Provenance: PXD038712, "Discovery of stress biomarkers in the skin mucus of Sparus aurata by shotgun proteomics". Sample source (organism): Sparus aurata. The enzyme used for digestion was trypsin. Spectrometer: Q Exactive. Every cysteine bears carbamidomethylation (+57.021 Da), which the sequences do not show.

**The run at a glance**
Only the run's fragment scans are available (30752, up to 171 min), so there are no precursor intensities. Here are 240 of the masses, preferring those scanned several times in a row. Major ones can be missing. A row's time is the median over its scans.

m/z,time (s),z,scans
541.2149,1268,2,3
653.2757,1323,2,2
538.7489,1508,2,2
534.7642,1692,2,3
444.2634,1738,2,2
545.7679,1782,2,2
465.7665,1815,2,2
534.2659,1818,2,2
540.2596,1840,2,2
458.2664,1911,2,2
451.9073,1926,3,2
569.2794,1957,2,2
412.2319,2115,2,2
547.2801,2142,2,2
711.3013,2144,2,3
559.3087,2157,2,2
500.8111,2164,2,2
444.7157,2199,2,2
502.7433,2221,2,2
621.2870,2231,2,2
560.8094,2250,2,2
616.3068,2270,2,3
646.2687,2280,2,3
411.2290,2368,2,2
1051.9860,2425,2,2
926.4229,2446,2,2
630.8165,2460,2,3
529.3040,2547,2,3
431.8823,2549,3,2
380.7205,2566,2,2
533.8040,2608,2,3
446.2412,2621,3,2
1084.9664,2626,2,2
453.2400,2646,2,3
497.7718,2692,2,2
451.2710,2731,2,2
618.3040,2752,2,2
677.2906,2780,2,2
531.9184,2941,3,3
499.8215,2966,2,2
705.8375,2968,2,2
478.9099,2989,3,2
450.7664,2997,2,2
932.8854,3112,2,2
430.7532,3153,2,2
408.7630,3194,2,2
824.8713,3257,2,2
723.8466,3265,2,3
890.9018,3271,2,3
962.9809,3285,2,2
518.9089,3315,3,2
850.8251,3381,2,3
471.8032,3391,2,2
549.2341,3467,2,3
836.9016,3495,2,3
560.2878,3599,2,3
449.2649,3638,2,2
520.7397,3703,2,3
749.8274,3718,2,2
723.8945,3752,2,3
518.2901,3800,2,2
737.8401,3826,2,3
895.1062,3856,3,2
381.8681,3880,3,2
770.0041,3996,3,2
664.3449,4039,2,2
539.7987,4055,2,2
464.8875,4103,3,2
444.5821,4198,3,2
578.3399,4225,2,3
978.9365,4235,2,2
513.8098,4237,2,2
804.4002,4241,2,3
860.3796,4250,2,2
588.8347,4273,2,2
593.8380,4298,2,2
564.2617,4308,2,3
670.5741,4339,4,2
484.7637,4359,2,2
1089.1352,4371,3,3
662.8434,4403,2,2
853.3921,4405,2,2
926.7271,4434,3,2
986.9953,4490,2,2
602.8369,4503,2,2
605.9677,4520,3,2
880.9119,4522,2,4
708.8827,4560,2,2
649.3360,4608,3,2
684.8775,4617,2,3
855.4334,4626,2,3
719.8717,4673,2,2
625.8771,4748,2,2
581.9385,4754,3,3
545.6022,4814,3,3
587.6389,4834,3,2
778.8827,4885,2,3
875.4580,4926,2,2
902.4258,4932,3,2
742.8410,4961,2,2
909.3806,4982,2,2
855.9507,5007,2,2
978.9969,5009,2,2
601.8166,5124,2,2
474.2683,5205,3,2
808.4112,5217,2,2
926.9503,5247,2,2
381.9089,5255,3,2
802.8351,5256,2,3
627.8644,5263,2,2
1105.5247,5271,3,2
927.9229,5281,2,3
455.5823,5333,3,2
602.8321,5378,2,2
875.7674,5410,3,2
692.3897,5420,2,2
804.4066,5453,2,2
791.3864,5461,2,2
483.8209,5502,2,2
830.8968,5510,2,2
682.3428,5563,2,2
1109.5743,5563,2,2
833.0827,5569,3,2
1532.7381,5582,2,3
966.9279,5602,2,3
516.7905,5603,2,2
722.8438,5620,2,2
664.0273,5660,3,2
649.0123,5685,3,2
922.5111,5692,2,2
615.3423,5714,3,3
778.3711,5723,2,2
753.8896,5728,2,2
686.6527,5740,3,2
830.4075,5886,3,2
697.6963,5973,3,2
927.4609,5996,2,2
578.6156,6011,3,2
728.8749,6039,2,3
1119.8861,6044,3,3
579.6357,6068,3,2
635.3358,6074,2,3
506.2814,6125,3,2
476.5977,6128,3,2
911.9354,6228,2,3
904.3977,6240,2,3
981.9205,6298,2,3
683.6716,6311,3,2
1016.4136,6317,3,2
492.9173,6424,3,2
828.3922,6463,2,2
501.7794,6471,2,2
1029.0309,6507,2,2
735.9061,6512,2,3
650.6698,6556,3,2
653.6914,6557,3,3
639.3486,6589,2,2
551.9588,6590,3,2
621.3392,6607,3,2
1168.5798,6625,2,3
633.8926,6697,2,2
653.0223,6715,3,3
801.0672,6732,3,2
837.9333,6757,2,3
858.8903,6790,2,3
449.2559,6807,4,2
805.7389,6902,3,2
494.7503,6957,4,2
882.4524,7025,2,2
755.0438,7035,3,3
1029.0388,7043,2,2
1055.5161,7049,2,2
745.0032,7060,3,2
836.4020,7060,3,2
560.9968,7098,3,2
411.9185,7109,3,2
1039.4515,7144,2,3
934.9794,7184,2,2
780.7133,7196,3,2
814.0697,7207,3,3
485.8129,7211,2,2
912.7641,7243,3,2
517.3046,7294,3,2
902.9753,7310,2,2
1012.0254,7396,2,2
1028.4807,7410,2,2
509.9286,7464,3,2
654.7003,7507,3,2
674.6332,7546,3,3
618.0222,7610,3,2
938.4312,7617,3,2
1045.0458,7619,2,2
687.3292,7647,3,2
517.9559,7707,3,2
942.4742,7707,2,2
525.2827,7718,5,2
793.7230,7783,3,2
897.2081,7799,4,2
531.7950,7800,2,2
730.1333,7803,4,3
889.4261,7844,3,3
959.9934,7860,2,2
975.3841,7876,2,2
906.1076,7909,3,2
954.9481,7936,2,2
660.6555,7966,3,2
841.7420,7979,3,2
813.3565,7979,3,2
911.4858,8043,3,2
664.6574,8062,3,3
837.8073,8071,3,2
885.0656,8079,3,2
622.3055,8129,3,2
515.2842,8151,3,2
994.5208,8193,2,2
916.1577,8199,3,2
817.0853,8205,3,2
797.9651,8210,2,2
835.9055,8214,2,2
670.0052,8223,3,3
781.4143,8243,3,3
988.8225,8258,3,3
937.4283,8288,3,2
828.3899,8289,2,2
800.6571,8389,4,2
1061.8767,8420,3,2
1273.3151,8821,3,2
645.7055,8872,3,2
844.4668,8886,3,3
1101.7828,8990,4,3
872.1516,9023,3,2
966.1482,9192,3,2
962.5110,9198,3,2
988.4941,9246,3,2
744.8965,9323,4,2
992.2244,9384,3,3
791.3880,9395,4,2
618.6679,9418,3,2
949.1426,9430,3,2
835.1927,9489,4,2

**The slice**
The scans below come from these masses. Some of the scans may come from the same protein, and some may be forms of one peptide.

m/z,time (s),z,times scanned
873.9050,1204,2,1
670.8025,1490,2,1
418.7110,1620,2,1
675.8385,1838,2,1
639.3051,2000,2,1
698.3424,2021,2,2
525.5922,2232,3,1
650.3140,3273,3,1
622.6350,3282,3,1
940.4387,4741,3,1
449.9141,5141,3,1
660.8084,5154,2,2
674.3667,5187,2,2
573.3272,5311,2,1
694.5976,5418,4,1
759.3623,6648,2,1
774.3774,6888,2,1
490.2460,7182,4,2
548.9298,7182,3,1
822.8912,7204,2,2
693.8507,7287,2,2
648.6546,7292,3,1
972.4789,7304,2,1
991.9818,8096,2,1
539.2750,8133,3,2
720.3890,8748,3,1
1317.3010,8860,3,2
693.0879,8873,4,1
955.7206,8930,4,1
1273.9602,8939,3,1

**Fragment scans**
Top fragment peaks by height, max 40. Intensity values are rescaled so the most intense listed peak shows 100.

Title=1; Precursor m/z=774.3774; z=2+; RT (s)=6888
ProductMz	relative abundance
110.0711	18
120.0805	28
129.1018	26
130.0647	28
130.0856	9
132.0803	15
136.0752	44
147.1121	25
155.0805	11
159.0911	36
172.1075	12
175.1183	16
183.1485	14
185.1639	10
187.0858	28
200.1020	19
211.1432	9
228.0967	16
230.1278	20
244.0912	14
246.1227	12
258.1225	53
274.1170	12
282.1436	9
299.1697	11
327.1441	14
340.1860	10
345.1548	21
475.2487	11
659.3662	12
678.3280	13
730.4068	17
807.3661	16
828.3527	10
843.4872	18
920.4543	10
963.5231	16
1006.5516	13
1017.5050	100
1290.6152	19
Peptide: AWSWPIETATEEK (fairly high, 90%)
Protein: Si:ch211-210b2.2 (LOC115569421, A0A671TK12)
Peak identities: 1017.5050 is y9 | 258.1225 is b2 | 159.0911 is imm(W) | 129.1018 is y1-H2O | 147.1121 is y1 | 345.1548 is b3 | 230.1278 is a2 | 1290.6152 is y11 | 807.3661 is y7 | 327.1441 is b3-H2O | 183.1485 is internal PI-CO | 678.3280 is y6 | 246.1227 is internal WS-CO | 274.1170 is internal WS | 920.4543 is y8 | 340.1860 is internal PIE | 211.1432 is internal PI | 130.0856 is y1-NH3

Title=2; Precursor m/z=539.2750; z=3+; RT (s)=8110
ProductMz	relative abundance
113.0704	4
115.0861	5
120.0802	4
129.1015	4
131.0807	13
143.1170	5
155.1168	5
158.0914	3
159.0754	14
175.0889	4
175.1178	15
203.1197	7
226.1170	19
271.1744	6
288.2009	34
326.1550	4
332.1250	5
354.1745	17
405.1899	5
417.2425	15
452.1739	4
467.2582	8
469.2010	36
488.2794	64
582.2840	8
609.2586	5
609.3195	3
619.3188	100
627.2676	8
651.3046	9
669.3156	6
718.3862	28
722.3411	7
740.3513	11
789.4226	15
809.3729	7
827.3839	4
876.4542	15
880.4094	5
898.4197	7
Peptide: ASPQQDLSAVMAEIR (high, 99%)
Protein: Keratin 15 (krt94, A0A671TYG0) (or a close relative)
Peak identities: 619.3188 is y5 | 488.2794 is y4 | 469.2010 is internal PQQD | 288.2009 is y2 | 718.3862 is y6 | 226.1170 is internal PQ | 354.1745 is internal PQQ | 876.4542 is y8 | 175.1178 is y1 | 417.2425 is y3 | 789.4226 is y7 | 159.0754 is b2 | 131.0807 is a2 | 740.3513 is b7 | 582.2840 is internal PQQDL | 627.2676 is b6 | 809.3729 is b8-H2O | 898.4197 is b9 | 722.3411 is b7-H2O | 271.1744 is y2-NH3 | 669.3156 is internal PQQDLS | 609.2586 is b6-H2O | 880.4094 is b9-H2O | 332.1250 is internal MAE | 827.3839 is b8 | 158.0914 is y1-NH3

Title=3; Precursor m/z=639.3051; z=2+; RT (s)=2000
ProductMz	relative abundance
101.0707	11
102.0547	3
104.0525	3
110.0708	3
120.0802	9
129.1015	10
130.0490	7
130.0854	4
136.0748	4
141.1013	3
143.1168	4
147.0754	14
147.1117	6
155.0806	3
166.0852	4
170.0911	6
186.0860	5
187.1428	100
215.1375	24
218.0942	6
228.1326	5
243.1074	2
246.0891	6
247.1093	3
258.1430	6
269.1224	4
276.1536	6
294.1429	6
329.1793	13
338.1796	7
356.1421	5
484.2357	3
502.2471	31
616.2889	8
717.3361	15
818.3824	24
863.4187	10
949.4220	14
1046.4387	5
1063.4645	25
Peptide: TLNMTTNPEEK (high, 99%)
Protein: GMP synthase [glutamine-hydrolyzing] (GMPS, A0A671YAN0)
Peak identities: 187.1428 is a2 | 502.2471 is y4 | 1063.4645 is y9 | 215.1375 is b2 | 818.3824 is y7 | 717.3361 is y6 | 949.4220 is y8 | 329.1793 is b3 | 129.1015 is y1-H2O | 616.2889 is y5 | 147.1117 is y1 | 276.1536 is y2 | 218.0942 is internal NM-CO | 258.1430 is y2-H2O | 246.0891 is internal NM | 228.1326 is internal LN | 356.1421 is internal PEE | 1046.4387 is y9-NH3 | 130.0854 is y1-NH3 | 484.2357 is y4-H2O | 102.0547 is imm(E) | 104.0525 is imm(M)

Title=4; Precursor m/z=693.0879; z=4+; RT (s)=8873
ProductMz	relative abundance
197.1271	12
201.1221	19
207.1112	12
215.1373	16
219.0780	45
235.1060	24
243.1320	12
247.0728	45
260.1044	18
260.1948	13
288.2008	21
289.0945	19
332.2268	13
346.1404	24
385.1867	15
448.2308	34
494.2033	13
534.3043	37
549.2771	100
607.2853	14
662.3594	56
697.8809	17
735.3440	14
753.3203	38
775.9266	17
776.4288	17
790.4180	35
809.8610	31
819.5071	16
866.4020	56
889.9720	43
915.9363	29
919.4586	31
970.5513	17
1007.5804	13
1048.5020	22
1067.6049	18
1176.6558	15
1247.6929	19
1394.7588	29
Peptide: YAMQLQGLQCQVTSLEEQLTCLR (high, 99%)
Protein: Keratin 15 (krt94, A0A671TYG0) (or a close relative)
Peak identities: 549.2771 is y4 | 662.3594 is y5 | 790.4180 is y6 | 448.2308 is y3 | 919.4586 is y7 | 235.1060 is b2 | 1048.5020 is y8 | 288.2008 is y2 | 607.2853 is b5 | 735.3440 is b6 | 494.2033 is b4 | 207.1112 is a2

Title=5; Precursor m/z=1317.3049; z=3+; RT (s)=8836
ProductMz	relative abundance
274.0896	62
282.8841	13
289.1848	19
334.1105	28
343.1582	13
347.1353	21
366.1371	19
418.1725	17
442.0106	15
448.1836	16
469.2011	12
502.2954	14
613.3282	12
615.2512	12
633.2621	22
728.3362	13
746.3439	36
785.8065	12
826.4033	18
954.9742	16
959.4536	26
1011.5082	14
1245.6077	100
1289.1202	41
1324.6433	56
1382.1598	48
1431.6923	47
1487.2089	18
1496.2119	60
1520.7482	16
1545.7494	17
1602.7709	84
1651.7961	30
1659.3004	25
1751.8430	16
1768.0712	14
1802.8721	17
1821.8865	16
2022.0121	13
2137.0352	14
Peptide: SQMTGQINVEVDASPQQDLSAVMAEIREQYENVAAK (high, 99%)
Protein: Keratin 15 (krt94, A0A671TYG0) (or a close relative)
Peak identities: 1245.6077 is y22++ | 1602.7709 is y29++ | 1496.2119 is y27++ | 1324.6433 is y24++ | 1382.1598 is y25++ | 1431.6923 is y26++ | 1289.1202 is y23++ | 746.3439 is b7 | 1651.7961 is y14 | 959.4536 is b9 | 1659.3004 is y30++ | 633.2621 is b6 | 347.1353 is b3 | 289.1848 is y3 | 1487.2089 is y27-H2O++ | 826.4033 is y14++ | 418.1725 is internal QMTG | 1545.7494 is y28++ | 1821.8865 is y16 | 1751.8430 is y32++ | 448.1836 is b4 | 1520.7482 is y13 | 954.9742 is y17++ | 502.2954 is y5 | 2137.0352 is y19 | 1011.5082 is y18++ | 2022.0121 is y18 | 343.1582 is internal NVE | 728.3362 is b7-H2O | 469.2011 is internal PQQD | 613.3282 is y6-H2O | 615.2512 is b6-H2O

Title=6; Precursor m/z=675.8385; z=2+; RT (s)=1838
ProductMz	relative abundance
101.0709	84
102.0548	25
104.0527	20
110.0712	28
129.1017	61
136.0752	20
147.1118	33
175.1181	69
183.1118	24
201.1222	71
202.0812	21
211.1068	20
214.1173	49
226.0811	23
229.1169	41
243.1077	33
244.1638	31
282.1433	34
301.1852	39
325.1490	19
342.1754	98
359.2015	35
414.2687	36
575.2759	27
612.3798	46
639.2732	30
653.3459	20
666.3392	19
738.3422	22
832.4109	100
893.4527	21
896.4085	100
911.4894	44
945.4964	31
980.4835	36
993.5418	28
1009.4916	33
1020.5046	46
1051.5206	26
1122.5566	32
Peptide: EVAASTESLQTSK (fairly high, 90%)
Protein: Keratin 15 (krt94, A0A671TYG0) (or a close relative)
Peak identities: 101.0709 is imm(Q) | 201.1222 is a2 | 129.1017 is y1-H2O | 229.1169 is b2 | 980.4835 is y9 | 282.1433 is b3-H2O | 147.1118 is y1 | 1122.5566 is y11 | 1051.5206 is y10 | 102.0548 is a1 | 893.4527 is y8 | 211.1068 is b2-H2O
Likely also present: VNQIGTVTESM[Oxidation]R [z=2] - 175.1181 is y1 | 214.1173 is b2 | 342.1754 is b3 | 639.2732 is y5 | 738.3422 is y6 | 896.4085 is y8 | 1009.4916 is y9

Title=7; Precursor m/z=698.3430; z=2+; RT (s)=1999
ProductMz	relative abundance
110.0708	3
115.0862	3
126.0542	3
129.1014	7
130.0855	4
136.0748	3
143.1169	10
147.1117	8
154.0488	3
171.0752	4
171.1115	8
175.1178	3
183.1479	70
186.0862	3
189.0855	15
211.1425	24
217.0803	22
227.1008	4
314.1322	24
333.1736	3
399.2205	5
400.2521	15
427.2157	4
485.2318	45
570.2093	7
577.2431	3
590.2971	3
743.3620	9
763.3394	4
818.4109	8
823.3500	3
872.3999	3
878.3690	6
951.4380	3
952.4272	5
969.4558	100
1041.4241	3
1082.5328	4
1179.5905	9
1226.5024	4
Peptide: SEPIPENNDGPVK (high, 99%)
Protein: Protein disulfide-isomerase (PDIA3, A0A671XUZ4)
Peak identities: 969.4558 is y9 | 183.1479 is internal PI-CO | 485.2318 is y9++ | 211.1425 is internal PI | 314.1322 is b3 | 217.0803 is b2 | 400.2521 is y4 | 189.0855 is a2 | 1179.5905 is y11 | 743.3620 is y7 | 147.1117 is y1 | 129.1014 is y1-H2O | 570.2093 is internal PENND | 399.2205 is a4 | 952.4272 is y9-NH3 | 130.0855 is y1-NH3 | 227.1008 is internal EP | 427.2157 is b4 | 1082.5328 is y10 | 951.4380 is y9-H2O | 590.2971 is y11++ | 872.3999 is y8

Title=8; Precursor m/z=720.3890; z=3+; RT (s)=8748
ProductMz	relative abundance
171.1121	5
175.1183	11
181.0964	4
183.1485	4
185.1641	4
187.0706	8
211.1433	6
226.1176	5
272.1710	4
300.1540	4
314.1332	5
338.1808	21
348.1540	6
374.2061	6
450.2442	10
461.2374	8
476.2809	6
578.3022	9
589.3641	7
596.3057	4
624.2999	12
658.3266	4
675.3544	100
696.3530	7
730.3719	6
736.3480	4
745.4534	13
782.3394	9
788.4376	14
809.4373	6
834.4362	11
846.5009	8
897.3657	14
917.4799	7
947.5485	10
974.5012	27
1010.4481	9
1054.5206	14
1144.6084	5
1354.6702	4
Peptide: EPPTDITPTFLTTGVLSTLR (fairly high, 90%)
Protein: GMP synthase [glutamine-hydrolyzing] (GMPS, A0A671YAN0)
Peak identities: 745.4534 is y7 | 175.1183 is y1 | 947.5485 is y9 | 846.5009 is y8 | 589.3641 is y5 | 476.2809 is y4 | 736.3480 is b7-H2O

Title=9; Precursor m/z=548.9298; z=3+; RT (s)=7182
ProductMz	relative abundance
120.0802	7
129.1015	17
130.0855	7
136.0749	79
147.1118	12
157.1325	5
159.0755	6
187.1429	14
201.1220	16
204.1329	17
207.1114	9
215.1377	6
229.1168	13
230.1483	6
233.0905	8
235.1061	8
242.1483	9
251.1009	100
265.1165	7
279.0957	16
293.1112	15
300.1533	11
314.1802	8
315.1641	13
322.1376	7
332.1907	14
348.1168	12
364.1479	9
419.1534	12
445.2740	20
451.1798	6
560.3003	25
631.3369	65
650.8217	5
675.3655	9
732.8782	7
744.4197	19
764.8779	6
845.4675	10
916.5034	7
Peptide: DYSAYEATIADLQGK (high, 99%)
Protein: Keratin 15 (krt94, A0A671TYG0) (or a close relative)
Peak identities: 251.1009 is a2 | 136.0749 is imm(Y) | 631.3369 is y6 | 560.3003 is y5 | 445.2740 is y4 | 744.4197 is y7 | 129.1015 is y1-H2O | 204.1329 is y2 | 201.1220 is internal DL-CO | 279.0957 is b2 | 293.1112 is internal YE | 187.1429 is internal TI-CO | 332.1907 is y3 | 315.1641 is y3-NH3 | 229.1168 is internal DL | 147.1118 is y1 | 348.1168 is b3-H2O | 419.1534 is b4-H2O | 300.1533 is internal IAD | 845.4675 is y8 | 207.1114 is internal AY-CO | 364.1479 is internal AYE | 242.1483 is internal LQ | 314.1802 is y3-H2O | 235.1061 is internal AY | 265.1165 is internal YE-CO | 322.1376 is internal YSA | 916.5034 is y9 | 130.0855 is y1-NH3 | 159.0755 is internal SA | 215.1377 is internal TI | 451.1798 is internal SAYE

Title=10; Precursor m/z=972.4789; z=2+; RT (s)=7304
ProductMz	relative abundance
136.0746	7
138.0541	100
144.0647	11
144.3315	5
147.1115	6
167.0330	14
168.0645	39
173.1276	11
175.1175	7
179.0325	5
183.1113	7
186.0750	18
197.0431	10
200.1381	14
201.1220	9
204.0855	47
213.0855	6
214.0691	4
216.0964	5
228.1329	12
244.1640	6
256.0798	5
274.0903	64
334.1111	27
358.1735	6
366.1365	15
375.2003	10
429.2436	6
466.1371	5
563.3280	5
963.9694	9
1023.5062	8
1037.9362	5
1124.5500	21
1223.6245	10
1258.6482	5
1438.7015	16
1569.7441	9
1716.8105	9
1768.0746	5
Peptide: QVFMSQVTTETEFLQR (high, 99%)
Protein: Protein transport protein Sec31A (SEC31B, A0A671XY19)
Peak identities: 1124.5500 is y9 | 1438.7015 is y12 | 200.1381 is a2 | 228.1329 is b2 | 1223.6245 is y10 | 375.2003 is b3 | 1569.7441 is y13 | 963.9694 is p-NH3++ | 1716.8105 is y14 | 1023.5062 is y8 | 175.1175 is y1 | 358.1735 is b3-NH3 | 563.3280 is y4

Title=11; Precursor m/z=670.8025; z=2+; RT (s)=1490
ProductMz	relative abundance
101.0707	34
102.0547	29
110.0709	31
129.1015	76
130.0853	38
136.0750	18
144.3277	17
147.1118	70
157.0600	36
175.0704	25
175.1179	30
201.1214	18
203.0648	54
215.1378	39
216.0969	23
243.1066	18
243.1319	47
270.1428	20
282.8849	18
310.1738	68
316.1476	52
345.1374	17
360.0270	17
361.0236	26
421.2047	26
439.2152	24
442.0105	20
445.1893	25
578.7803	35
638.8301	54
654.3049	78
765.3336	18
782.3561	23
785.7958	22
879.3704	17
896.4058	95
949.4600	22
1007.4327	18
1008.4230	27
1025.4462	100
Peptide: SDIENQSQEYK (high, 99%)
Protein: Keratin 15 (krt94, A0A671TYG0) (or a close relative)
Peak identities: 1025.4462 is y8 | 896.4058 is y7 | 654.3049 is y5 | 129.1015 is y1-H2O | 147.1118 is y1 | 310.1738 is y2 | 203.0648 is b2 | 316.1476 is b3 | 243.1319 is internal IE | 215.1378 is internal IE-CO | 130.0853 is y1-NH3 | 101.0707 is imm(Q) | 102.0547 is imm(E) | 1008.4230 is y8-NH3 | 421.2047 is y3-H2O | 445.1893 is b4 | 175.0704 is a2 | 439.2152 is y3 | 782.3561 is y6 | 216.0969 is internal QS | 1007.4327 is y8-H2O | 765.3336 is y6-NH3 | 243.1066 is internal NQ | 136.0750 is imm(Y) | 345.1374 is internal SQE | 879.3704 is y7-NH3

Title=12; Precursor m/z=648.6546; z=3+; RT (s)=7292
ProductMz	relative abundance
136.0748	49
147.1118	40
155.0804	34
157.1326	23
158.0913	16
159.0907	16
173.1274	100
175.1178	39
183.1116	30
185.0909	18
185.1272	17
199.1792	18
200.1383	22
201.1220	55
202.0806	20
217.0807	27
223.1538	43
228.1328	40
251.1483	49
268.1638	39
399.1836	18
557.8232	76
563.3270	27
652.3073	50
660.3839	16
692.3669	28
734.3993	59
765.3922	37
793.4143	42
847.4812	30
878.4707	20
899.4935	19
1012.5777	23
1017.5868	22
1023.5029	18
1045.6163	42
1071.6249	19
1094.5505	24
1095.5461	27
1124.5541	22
The same neutral mass as scan 10, at another charge and at about the same time. Recurring here: that scan's b2, y1, y4, y8 and y9.
Peptide: QVFMSQVTTETEFLQR (fairly high, 90%)
Protein: Protein transport protein Sec31A (SEC31B, A0A671XY19)
Peak identities: 793.4143 is y6 | 228.1328 is b2 | 175.1178 is y1 | 692.3669 is y5 | 563.3270 is y4 | 1124.5541 is y9 | 200.1383 is a2 | 1023.5029 is y8 | 158.0913 is y1-NH3

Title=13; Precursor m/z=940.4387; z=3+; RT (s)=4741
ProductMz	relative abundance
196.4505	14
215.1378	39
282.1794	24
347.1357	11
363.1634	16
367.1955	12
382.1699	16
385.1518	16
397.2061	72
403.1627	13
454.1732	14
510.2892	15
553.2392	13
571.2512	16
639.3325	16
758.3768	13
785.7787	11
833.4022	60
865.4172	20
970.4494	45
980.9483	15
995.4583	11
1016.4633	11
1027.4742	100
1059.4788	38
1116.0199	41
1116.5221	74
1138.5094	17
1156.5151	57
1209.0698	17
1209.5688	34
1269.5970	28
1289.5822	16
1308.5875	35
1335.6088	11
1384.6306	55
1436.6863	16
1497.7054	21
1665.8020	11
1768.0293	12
Peptide: ELCSVISADDHGVKPESPESSVEGYK (fairly high, 90%)
Protein: 2',3'-cyclic-nucleotide 3'-phosphodiesterase (cnp, A0A671XM69)
Peak identities: 1116.5221 is y21++ isotope | 1116.0199 is y21++ | 215.1378 is a2 | 1059.4788 is y20++ | 1308.5875 is y12 | 1209.5688 is y23++ isotope | 865.4172 is y16++ | 1209.0698 is y23++ | 1436.6863 is y13 | 571.2512 is b5-H2O | 385.1518 is b3-H2O | 403.1627 is b3 | 367.1955 is y3 | 347.1357 is internal CSV | 995.4583 is y9
Likely also present: LTPAIDIEGPDTNNQGPK [z=2] - 758.3768 is y7 | 970.4494 is y9 | 1027.4742 is y10 | 1156.5151 is y11 | 1269.5970 is y12 | 1384.6306 is y13 | 1497.7054 is y14 | 1665.8020 is y16

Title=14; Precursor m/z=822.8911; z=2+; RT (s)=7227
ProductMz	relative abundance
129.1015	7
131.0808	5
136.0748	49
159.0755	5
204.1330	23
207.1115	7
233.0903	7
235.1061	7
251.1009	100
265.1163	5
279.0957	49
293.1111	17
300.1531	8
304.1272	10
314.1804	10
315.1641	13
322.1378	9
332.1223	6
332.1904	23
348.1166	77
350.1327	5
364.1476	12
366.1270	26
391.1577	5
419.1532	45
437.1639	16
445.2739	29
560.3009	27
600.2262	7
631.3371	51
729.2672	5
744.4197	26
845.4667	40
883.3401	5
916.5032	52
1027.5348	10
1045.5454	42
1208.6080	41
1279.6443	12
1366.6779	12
Same neutral mass as scan 9, at another charge. Recurring here: scan 9's y2, y3, y4, y5, y6, y7, y8 and y9.
Peptide: DYSAYEATIADLQGK (high, 99%)
Protein: Keratin 15 (krt94, A0A671TYG0) (or a close relative)
Peak identities: 251.1009 is a2 | 348.1166 is b3-H2O | 916.5032 is y9 | 631.3371 is y6 | 136.0748 is imm(Y) | 279.0957 is b2 | 419.1532 is b4-H2O | 1045.5454 is y10 | 1208.6080 is y11 | 845.4667 is y8 | 445.2739 is y4 | 560.3009 is y5 | 366.1270 is b3 | 744.4197 is y7 | 204.1330 is y2 | 332.1904 is y3 | 293.1111 is internal YE | 437.1639 is b4 | 315.1641 is y3-NH3 | 364.1476 is internal AYE | 1279.6443 is y12 | 1366.6779 is y13 | 314.1804 is y3-H2O | 304.1272 is internal YSA-H2O | 1027.5348 is y10-H2O | 322.1378 is internal YSA | 300.1531 is internal IAD | 600.2262 is b5 | 235.1061 is internal AY | 129.1015 is y1-H2O | 207.1115 is internal AY-CO | 159.0755 is internal SA | 265.1163 is internal YE-CO | 729.2672 is b6 | 883.3401 is b8-H2O | 131.0808 is internal SA-CO

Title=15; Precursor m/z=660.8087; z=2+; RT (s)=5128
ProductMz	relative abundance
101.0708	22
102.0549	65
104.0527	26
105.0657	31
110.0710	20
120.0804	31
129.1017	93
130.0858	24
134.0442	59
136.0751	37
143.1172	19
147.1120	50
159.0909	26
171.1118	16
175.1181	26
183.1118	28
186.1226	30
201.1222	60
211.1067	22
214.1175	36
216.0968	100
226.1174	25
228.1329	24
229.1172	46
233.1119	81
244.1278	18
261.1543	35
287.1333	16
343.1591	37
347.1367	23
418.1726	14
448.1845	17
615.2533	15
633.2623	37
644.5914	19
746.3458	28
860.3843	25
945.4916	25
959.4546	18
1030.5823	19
Compared with scan 5, this peptide measures about 2629.29 Da lighter. Recurring here: scan 5's b3, b4, b6, b7 and b9.
Peptide: SQMTGQINVEVD (high, 99%)
Protein: Keratin 15 (krt94, A0A671TYG0) (or a close relative)
Peak identities: 216.0968 is b2 | 233.1119 is y2 | 102.0549 is imm(E) | 134.0442 is y1 | 633.2623 is b6 | 343.1591 is internal NVE | 746.3458 is b7 | 104.0527 is imm(M) | 860.3843 is b8 | 347.1367 is b3 | 101.0708 is imm(Q) | 959.4546 is b9 | 448.1845 is b4 | 287.1333 is internal TGQ | 615.2533 is b6-H2O | 418.1726 is internal QMTG

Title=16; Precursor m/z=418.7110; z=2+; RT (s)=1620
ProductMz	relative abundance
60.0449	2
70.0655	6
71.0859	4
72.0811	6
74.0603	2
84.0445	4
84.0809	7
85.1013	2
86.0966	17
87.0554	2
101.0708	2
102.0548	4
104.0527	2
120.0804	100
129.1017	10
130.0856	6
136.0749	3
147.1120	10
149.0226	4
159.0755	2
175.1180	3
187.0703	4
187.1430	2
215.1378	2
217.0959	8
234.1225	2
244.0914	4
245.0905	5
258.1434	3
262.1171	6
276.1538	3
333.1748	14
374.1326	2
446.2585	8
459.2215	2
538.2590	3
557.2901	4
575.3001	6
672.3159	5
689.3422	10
Peptide: FNELGEK (high, 98%)
Protein: Protein disulfide-isomerase (PDIA3, A0A671XUZ4)
Peak identities: 120.0804 is imm(F) | 86.0966 is imm(L/I) | 333.1748 is y3 | 147.1120 is y1 | 129.1017 is y1-H2O | 689.3422 is y6 | 446.2585 is y4 | 84.0809 is imm(K-NH3) | 262.1171 is b2 | 575.3001 is y5 | 130.0856 is y1-NH3 | 672.3159 is y6-NH3 | 245.0905 is b2-NH3 | 102.0548 is imm(E) | 84.0445 is imm(E-H2O) | 244.0914 is internal NE | 187.0703 is internal GE | 557.2901 is y5-H2O | 258.1434 is y2-H2O | 276.1538 is y2 | 159.0755 is internal GE-CO | 374.1326 is b3-NH3 | 234.1225 is a2 | 87.0554 is imm(N)

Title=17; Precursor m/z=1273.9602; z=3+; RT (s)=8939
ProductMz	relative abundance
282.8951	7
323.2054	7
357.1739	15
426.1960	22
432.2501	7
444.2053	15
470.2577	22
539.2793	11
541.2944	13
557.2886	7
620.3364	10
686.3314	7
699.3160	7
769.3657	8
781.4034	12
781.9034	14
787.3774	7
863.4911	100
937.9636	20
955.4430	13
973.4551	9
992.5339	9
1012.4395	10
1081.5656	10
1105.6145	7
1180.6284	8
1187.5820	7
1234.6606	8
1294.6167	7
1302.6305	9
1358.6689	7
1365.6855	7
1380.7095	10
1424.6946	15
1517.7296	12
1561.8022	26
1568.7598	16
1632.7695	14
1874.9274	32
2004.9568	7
Peptide: DLQSLETWMLQTLQEEPSEPETELEPPKAPEPK (high, 99%)
Protein: Thioredoxin domain-containing protein 5 (TXNDC5, A0A671VP65)
Peak identities: 863.4911 is y8 | 1874.9274 is y17 | 1561.8022 is y14 | 470.2577 is y4 | 426.1960 is b4-H2O | 937.9636 is y17++ | 444.2053 is b4 | 357.1739 is b3 | 781.9034 is y14++ isotope | 541.2944 is y5 | 955.4430 is b8-H2O | 781.4034 is y14++ | 539.2793 is b5-H2O | 620.3364 is internal PPKAPE | 973.4551 is b8 | 992.5339 is y9 | 1234.6606 is y11 | 769.3657 is b7-H2O | 1105.6145 is y10 | 323.2054 is internal PPK | 1358.6689 is y24++ | 557.2886 is b5 | 1187.5820 is y21++ | 699.3160 is internal PETELE | 787.3774 is b7 | 432.2501 is y8++ | 686.3314 is b6

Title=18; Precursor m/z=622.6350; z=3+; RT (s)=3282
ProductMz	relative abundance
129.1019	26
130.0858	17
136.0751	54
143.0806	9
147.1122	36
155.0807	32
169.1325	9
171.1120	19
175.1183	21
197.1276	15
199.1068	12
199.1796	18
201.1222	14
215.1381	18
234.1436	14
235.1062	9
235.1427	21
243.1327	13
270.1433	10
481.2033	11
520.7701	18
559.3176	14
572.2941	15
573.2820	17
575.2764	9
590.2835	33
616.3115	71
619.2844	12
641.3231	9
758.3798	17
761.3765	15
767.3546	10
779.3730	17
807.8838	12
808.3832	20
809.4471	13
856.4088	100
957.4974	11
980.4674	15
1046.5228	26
Peptide: GPPGPNDPYGRPPPYER (fairly high, 90%)
Protein: Cleavage and polyadenylation specificity factor subunit 6 (CPSF6, A0A671VVN9)
Peak identities: 856.4088 is y15++ | 616.3115 is y10++ | 136.0751 is imm(Y) | 155.0807 is b2 | 175.1183 is y1 | 808.3832 is y14++ isotope | 758.3798 is y6 | 779.3730 is y13++ | 807.8838 is y14++ | 481.2033 is internal PGPND

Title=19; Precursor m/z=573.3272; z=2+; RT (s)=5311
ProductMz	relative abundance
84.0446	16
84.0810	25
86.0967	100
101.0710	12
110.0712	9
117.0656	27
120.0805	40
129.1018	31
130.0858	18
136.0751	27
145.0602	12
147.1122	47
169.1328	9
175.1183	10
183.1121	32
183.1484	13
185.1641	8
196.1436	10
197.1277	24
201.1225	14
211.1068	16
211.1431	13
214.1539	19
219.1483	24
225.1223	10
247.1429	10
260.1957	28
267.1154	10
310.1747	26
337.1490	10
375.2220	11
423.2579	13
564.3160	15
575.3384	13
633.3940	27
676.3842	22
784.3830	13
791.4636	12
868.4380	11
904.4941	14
Peptide: QLDLTTVDLK (fairly high, 90%)
Protein: Mesencephalic astrocyte-derived neurotrophic factor (MANF, A0A671W811)
Peak identities: 86.0967 is imm(L/I) | 147.1122 is y1 | 183.1121 is internal TV-H2O | 129.1018 is y1-H2O | 260.1957 is y2 | 84.0810 is imm(K-NH3) | 676.3842 is y6 | 214.1539 is a2 | 130.0858 is y1-NH3 | 84.0446 is imm(Q-NH3) | 564.3160 is p-H2O++ | 201.1225 is internal TV | 904.4941 is y8 | 575.3384 is y5 | 101.0710 is a1 | 375.2220 is y3 | 868.4380 is b8-H2O | 225.1223 is b2-NH3

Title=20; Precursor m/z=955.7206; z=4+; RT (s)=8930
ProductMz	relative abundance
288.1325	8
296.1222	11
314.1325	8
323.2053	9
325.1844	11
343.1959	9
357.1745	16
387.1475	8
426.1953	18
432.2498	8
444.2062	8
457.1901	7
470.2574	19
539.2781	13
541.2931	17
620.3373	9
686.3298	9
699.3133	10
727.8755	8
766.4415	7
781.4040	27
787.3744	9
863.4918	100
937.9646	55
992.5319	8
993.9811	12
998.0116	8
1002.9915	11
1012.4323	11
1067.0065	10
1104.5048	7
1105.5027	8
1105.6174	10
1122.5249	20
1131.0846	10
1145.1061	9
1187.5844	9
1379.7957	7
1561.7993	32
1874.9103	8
The same neutral mass as scan 17, at another charge and at about the same time. Recurring here: that scan's y8++, y9, y10, y14, y14++, y17, y17++ and y21++.
Peptide: DLQSLETWMLQTLQEEPSEPETELEPPKAPEPK (fairly high, 90%)
Protein: Thioredoxin domain-containing protein 5 (TXNDC5, A0A671VP65)
Peak identities: 863.4918 is y8 | 937.9646 is y17++ | 1561.7993 is y14 | 781.4040 is y14++ | 1122.5249 is y20-NH3++ | 470.2574 is y4 | 426.1953 is b4-H2O | 541.2931 is y5 | 357.1745 is b3 | 539.2781 is b5-H2O | 993.9811 is y18-NH3++ | 296.1222 is internal EPS-H2O | 325.1844 is internal LQT-H2O | 1067.0065 is y19++ | 699.3133 is internal PETELE | 1105.6174 is y10 | 620.3373 is internal PPKAPE | 686.3298 is b6 | 323.2053 is internal PPK | 1187.5844 is y21++ | 343.1959 is internal LQT | 787.3744 is b7 | 288.1325 is internal TW | 444.2062 is b4 | 992.5319 is y9 | 432.2498 is y8++ | 1874.9103 is y17 | 387.1475 is internal QEE | 314.1325 is internal EPS | 1105.5027 is b9 isotope | 766.4415 is y7 | 1104.5048 is b9 | 457.1901 is internal EPET

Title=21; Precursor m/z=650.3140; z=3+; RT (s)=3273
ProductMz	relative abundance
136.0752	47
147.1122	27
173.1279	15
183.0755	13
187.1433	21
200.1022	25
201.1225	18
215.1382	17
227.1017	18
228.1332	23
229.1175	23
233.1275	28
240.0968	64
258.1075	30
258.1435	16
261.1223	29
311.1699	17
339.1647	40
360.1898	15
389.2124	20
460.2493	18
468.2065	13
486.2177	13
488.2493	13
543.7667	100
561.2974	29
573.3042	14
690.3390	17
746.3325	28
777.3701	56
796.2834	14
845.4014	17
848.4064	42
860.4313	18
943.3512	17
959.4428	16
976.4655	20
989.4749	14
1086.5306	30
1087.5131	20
Peptide: EQVEPYVQQASETANQK (high, 99%)
Protein: Apolipoprotein Eb (apoeb, A0A2R2UKZ3)
Peak identities: 240.0968 is b2-H2O | 777.3701 is y7 | 136.0752 is imm(Y) | 848.4064 is y8 | 339.1647 is b3-H2O | 258.1075 is b2 | 561.2974 is y5 | 261.1223 is internal PY | 233.1275 is internal PY-CO | 746.3325 is b6 | 147.1122 is y1 | 200.1022 is internal QA | 228.1332 is internal QV | 229.1175 is internal VE | 389.2124 is y3 | 976.4655 is y9 | 201.1225 is internal VE-CO | 227.1017 is internal EP | 460.2493 is y4 | 690.3390 is y6 | 845.4014 is b7 | 959.4428 is y9-NH3 | 258.1435 is y2-NH3 | 360.1898 is internal PYV | 468.2065 is b4-H2O | 486.2177 is b4 | 488.2493 is internal PYVQ

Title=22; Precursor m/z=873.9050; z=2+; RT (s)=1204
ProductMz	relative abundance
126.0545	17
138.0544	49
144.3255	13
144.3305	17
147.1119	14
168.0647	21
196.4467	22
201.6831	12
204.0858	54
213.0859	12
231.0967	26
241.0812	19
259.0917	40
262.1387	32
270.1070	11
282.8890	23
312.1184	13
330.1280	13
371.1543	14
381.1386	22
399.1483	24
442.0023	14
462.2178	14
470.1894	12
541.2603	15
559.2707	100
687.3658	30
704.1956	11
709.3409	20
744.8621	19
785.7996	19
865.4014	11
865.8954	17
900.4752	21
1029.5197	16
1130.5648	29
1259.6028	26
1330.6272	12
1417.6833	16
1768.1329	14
Peptide: EEASAETENVKPAEDK (high, 99%)
Protein: 2',3'-cyclic-nucleotide 3'-phosphodiesterase (cnp, A0A671XM69)
Peak identities: 559.2707 is y5 | 259.0917 is b2 | 262.1387 is y2 | 687.3658 is y6 | 1130.5648 is y10 | 1259.6028 is y11 | 231.0967 is a2 | 399.1483 is b4-H2O | 900.4752 is y8 | 709.3409 is y13++ | 241.0812 is b2-H2O | 744.8621 is y14++ | 1417.6833 is y13 | 1029.5197 is y9 | 541.2603 is y5-H2O | 462.2178 is y4 | 147.1119 is y1 | 312.1184 is b3-H2O | 330.1280 is b3 | 470.1894 is b5-H2O

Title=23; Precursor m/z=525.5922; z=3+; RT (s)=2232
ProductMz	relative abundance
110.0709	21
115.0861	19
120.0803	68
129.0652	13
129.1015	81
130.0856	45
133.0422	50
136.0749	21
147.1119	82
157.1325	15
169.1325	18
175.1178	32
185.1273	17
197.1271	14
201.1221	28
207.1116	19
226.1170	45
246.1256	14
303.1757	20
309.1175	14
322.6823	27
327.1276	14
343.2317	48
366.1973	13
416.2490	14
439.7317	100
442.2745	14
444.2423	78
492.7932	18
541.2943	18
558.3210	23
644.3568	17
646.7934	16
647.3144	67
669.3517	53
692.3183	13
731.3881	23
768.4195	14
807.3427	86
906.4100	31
Peptide: KSDIPQVCGSCPVK (high, 99%)
Protein: Si:ch211-210b2.2 (LOC115569421, A0A671TK12)
Peak identities: 807.3427 is y7 | 147.1119 is y1 | 129.1015 is y1-H2O | 444.2423 is b4 | 647.3144 is y6 | 669.3517 is b6 | 133.0422 is imm(C(cam)) | 343.2317 is y3 | 130.0856 is y1-NH3 | 906.4100 is y8 | 541.2943 is b5 | 768.4195 is b7 | 416.2490 is a4

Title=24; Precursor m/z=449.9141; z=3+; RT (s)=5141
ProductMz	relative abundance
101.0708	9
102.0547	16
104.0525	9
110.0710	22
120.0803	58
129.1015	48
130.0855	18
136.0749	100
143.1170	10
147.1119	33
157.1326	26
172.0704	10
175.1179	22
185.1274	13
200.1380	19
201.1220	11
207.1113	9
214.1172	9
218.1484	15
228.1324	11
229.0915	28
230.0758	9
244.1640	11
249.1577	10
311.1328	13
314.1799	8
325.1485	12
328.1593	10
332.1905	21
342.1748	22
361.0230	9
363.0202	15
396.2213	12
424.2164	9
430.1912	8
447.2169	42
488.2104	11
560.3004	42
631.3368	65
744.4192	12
Peptide: VNGGIYLAIDNAK (high, 99%)
Protein: Keratin 15 (krt94, A0A671TYG0) (or a close relative)
Peak identities: 136.0749 is imm(Y) | 631.3368 is y6 | 129.1015 is y1-H2O | 447.2169 is y4 | 560.3004 is y5 | 147.1119 is y1 | 229.0915 is internal NGG | 157.1326 is internal LA-CO | 342.1748 is internal NGGI | 332.1905 is y3 | 200.1380 is y2-H2O | 130.0855 is y1-NH3 | 218.1484 is y2 | 311.1328 is b4-NH3 | 185.1274 is internal LA | 744.4192 is y7 | 228.1324 is internal GGI | 201.1220 is y2-NH3 | 172.0704 is internal NG | 328.1593 is b4 | 230.0758 is internal DN | 424.2164 is b5-NH3 | 214.1172 is b2 | 314.1799 is y3-H2O | 430.1912 is y4-NH3

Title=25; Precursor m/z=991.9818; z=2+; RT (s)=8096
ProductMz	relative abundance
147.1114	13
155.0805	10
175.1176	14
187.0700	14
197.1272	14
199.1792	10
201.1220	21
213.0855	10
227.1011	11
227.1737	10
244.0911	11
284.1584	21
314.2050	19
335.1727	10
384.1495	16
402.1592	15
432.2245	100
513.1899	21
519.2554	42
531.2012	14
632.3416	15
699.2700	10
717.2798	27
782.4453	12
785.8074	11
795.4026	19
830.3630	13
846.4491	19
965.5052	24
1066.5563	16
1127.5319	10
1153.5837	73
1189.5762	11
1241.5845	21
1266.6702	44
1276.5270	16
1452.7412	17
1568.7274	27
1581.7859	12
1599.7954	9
Peptide: TGGGEEWISTGLYLSPGMK (high, 99%)
Protein: Si:ch211-210b2.2 (LOC115569421, A0A671TK12)
Peak identities: 432.2245 is y4 | 1153.5837 is y11 | 1266.6702 is y12 | 519.2554 is y5 | 717.2798 is b7 | 965.5052 is y9 | 513.1899 is b6-H2O | 201.1220 is internal IS | 795.4026 is y7 | 1452.7412 is y13 | 384.1495 is b5-H2O | 1066.5563 is y10 | 632.3416 is y6 | 402.1592 is b5 | 187.0700 is internal GE | 531.2012 is b6 | 830.3630 is b8 | 147.1114 is y1 | 1581.7859 is y14 | 244.0911 is internal GGE | 155.0805 is internal PG | 335.1727 is y3 | 699.2700 is b7-H2O

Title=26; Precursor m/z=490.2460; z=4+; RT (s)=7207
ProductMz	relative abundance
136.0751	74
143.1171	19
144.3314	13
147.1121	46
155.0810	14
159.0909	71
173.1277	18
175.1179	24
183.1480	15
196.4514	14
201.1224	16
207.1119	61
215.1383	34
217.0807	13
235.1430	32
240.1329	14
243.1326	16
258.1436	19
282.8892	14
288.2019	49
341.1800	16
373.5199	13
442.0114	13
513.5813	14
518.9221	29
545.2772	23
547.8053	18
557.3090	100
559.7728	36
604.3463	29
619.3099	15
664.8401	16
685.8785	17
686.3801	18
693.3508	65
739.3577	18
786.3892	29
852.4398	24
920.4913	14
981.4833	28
Peptide: TN[Deamidated]GIWGPIHELGHNQQR (high, 98%)
Protein: Si:ch211-210b2.2 (LOC115569421, A0A671TK12)
Peak identities: 159.0909 is imm(W) | 693.3508 is y12++ | 559.7728 is y9++ | 786.3892 is y13++ | 981.4833 is y8 | 852.4398 is y7 | 175.1179 is y1 | 545.2772 is y4 | 739.3577 is y6 | 664.8401 is y11++ | 373.5199 is y9+++ | 217.0807 is b2

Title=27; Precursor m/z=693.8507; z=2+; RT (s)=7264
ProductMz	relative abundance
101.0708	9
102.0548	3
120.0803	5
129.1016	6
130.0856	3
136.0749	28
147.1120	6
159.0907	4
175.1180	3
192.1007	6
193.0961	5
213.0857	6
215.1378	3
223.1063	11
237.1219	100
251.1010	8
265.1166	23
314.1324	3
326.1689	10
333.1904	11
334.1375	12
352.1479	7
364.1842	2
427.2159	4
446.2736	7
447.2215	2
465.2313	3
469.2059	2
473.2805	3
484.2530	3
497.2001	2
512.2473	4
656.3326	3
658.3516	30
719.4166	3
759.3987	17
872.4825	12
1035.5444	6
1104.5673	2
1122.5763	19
Peptide: TYSYLTPDLWK (high, 99%)
Protein: Small ribosomal subunit protein uS5 (RPS2, A0A671Y3F5)
Peak identities: 237.1219 is a2 | 658.3516 is y5 | 136.0749 is imm(Y) | 265.1166 is b2 | 1122.5763 is y9 | 759.3987 is y6 | 872.4825 is y7 | 334.1375 is b3-H2O | 333.1904 is y2 | 223.1063 is internal YS-CO | 326.1689 is internal PDL | 251.1010 is internal YS | 352.1479 is b3 | 446.2736 is y3 | 1035.5444 is y8 | 147.1120 is y1 | 213.0857 is internal PD | 129.1016 is y1-H2O | 159.0907 is imm(W) | 427.2159 is internal LTPD | 512.2473 is internal PDLW | 130.0856 is y1-NH3 | 215.1378 is internal LT | 465.2313 is internal SYLT | 314.1324 is internal TPD | 364.1842 is internal SYL | 497.2001 is b4-H2O | 1104.5673 is y9-H2O

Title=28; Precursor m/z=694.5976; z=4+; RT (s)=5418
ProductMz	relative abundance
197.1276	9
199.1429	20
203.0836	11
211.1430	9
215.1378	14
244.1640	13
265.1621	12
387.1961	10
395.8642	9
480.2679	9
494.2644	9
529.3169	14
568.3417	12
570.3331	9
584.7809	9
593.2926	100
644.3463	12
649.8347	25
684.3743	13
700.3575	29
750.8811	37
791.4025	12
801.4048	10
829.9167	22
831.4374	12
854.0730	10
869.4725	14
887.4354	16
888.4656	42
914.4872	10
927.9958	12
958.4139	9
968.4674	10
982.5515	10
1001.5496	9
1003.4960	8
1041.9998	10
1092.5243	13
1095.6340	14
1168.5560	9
Peptide: VVNAAHTFYNGTTTLPISDEDRTPR (high, 99%)
Protein: GMP synthase [glutamine-hydrolyzing] (GMPS, A0A671YAN0)
Peak identities: 593.2926 is y10++ | 750.8811 is y13++ | 700.3575 is y12++ | 649.8347 is y11++ | 829.9167 is y15++ | 199.1429 is b2 | 529.3169 is y4 | 215.1378 is internal TL | 1092.5243 is y19++ | 644.3463 is y5 | 265.1621 is y4++ | 968.4674 is y17++ | 801.4048 is y14++ | 387.1961 is y6++ | 1041.9998 is y18++ | 211.1430 is internal LP | 1168.5560 is y10-NH3 | 197.1276 is internal TL-H2O | 584.7809 is y10-NH3++ | 395.8642 is y10+++ | 958.4139 is y8-NH3 | 1003.4960 is b9
Likely also present: MAANLGFNGPLQR [z=2] - 203.0836 is b2 | 570.3331 is y5 | 684.3743 is y6 | 831.4374 is y7 | 888.4656 is y8 | 1001.5496 is y9

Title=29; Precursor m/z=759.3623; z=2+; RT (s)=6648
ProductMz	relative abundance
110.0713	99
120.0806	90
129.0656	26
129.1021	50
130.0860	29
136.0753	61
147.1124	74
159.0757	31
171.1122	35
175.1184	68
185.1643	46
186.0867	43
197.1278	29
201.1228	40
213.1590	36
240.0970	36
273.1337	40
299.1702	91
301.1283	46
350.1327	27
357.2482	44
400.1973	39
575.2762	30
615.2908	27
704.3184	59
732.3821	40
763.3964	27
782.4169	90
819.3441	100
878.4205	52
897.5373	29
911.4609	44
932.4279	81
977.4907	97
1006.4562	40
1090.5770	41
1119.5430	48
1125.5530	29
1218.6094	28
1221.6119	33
Peptide: SASFDVEPVYTFR (fairly high, 90%)
Protein: Striatin-3 (STRN3, A0A671UCZ8)
Peak identities: 120.0806 is imm(F) | 782.4169 is y6 | 932.4279 is b9 | 175.1184 is y1 | 136.0753 is imm(Y) | 911.4609 is y7 | 159.0757 is b2 | 1125.5530 is y9 | 350.1327 is internal SFD

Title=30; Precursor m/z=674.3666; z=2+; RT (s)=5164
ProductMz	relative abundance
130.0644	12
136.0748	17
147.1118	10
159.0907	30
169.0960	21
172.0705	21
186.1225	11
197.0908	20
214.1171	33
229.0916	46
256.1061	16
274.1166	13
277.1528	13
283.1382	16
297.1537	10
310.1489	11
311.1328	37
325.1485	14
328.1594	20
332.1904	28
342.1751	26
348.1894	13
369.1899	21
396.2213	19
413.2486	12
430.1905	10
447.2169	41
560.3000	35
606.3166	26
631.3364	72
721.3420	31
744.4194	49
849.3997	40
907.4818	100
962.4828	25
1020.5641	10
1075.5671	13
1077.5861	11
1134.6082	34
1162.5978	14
The same neutral mass as scan 24, in a different charge state and at about the same time. Recurring here: scan 24's b2, b4, y1, y3, y4, y5, y6 and y7.
Peptide: VNGGIYLAIDNAK (high, 99%)
Protein: Keratin 15 (krt94, A0A671TYG0) (or a close relative)
Peak identities: 907.4818 is y8 | 631.3364 is y6 | 744.4194 is y7 | 229.0916 is internal NGG | 447.2169 is y4 | 311.1328 is b4-NH3 | 560.3000 is y5 | 1134.6082 is y11 | 214.1171 is b2 | 332.1904 is y3 | 342.1751 is internal NGGI | 172.0705 is internal NG | 328.1594 is b4 | 197.0908 is b2-NH3 | 136.0748 is imm(Y) | 277.1528 is internal IY | 348.1894 is internal YLA | 1077.5861 is y10 | 186.1225 is a2 | 310.1489 is b4-H2O | 1020.5641 is y9 | 430.1905 is y4-NH3 | 147.1118 is y1

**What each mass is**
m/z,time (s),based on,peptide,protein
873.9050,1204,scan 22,EEASAETENVKPAEDK,cnp
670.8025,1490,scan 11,SDIENQSQEYK,krt94 (or a close relative)
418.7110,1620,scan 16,FNELGEK,PDIA3
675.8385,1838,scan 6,EVAASTESLQTSK,krt94 (or a close relative)
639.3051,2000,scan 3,TLNMTTNPEEK,GMPS
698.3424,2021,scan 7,SEPIPENNDGPVK,PDIA3
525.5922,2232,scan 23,KSDIPQVCGSCPVK,Si:ch211-210b2.2 (A0A671TK12)
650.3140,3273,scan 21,EQVEPYVQQASETANQK,apoeb
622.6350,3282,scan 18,GPPGPNDPYGRPPPYER,CPSF6
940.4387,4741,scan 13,ELCSVISADDHGVKPESPESSVEGYK,cnp
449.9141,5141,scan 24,VNGGIYLAIDNAK,krt94 (or a close relative)
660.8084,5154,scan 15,SQMTGQINVEVD,krt94 (or a close relative)
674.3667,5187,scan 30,VNGGIYLAIDNAK,krt94 (or a close relative)
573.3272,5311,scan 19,QLDLTTVDLK,MANF
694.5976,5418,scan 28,VVNAAHTFYNGTTTLPISDEDRTPR,GMPS
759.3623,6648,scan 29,SASFDVEPVYTFR,STRN3
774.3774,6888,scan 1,AWSWPIETATEEK,Si:ch211-210b2.2 (A0A671TK12)
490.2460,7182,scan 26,TN[Deamidated]GIWGPIHELGHNQQR,Si:ch211-210b2.2 (A0A671TK12)
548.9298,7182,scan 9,DYSAYEATIADLQGK,krt94 (or a close relative)
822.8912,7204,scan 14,DYSAYEATIADLQGK,krt94 (or a close relative)
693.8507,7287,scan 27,TYSYLTPDLWK,RPS2
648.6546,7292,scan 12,QVFMSQVTTETEFLQR,SEC31B
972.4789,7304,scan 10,QVFMSQVTTETEFLQR,SEC31B
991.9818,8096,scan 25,TGGGEEWISTGLYLSPGMK,Si:ch211-210b2.2 (A0A671TK12)
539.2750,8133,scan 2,ASPQQDLSAVMAEIR,krt94 (or a close relative)
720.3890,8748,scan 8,EPPTDITPTFLTTGVLSTLR,GMPS
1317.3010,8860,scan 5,SQMTGQINVEVDASPQQDLSAVMAEIREQYENVAAK,krt94 (or a close relative)
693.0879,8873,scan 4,YAMQLQGLQCQVTSLEEQLTCLR,krt94 (or a close relative)
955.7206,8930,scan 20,DLQSLETWMLQTLQEEPSEPETELEPPKAPEPK,TXNDC5
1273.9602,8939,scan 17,DLQSLETWMLQTLQEEPSEPETELEPPKAPEPK,TXNDC5

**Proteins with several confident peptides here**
- Scans 1, 23, 25 and 26: 4 peptides of Si:ch211-210b2.2 (LOC115569421, A0A671TK12). These scans cover residues 482-495, 544-562, 753-769 and 890-902 of its 918 residues.
- Scans 2, 4, 5, 6, 9, 11, 14, 15, 24 and 30: 8 peptides of Keratin 15 (krt94, A0A671TYG0). These scans cover residues 160-174, 181-193, 261-296, 315-327 and 365-398 of its 457 residues.
- Scans 3, 8 and 28: 3 peptides of GMP synthase [glutamine-hydrolyzing] (GMPS, A0A671YAN0). These scans cover residues 293-317, 323-333 and 567-586 of its 690 residues.
- Scans 7 and 16: 2 peptides of Protein disulfide-isomerase (PDIA3, A0A671XUZ4). These scans cover residues 360-372 and 409-415 of its 504 residues.
- Scans 13 and 22: 2 peptides of 2',3'-cyclic-nucleotide 3'-phosphodiesterase (cnp, A0A671XM69). These scans cover residues 286-301 and 390-415 of its 734 residues.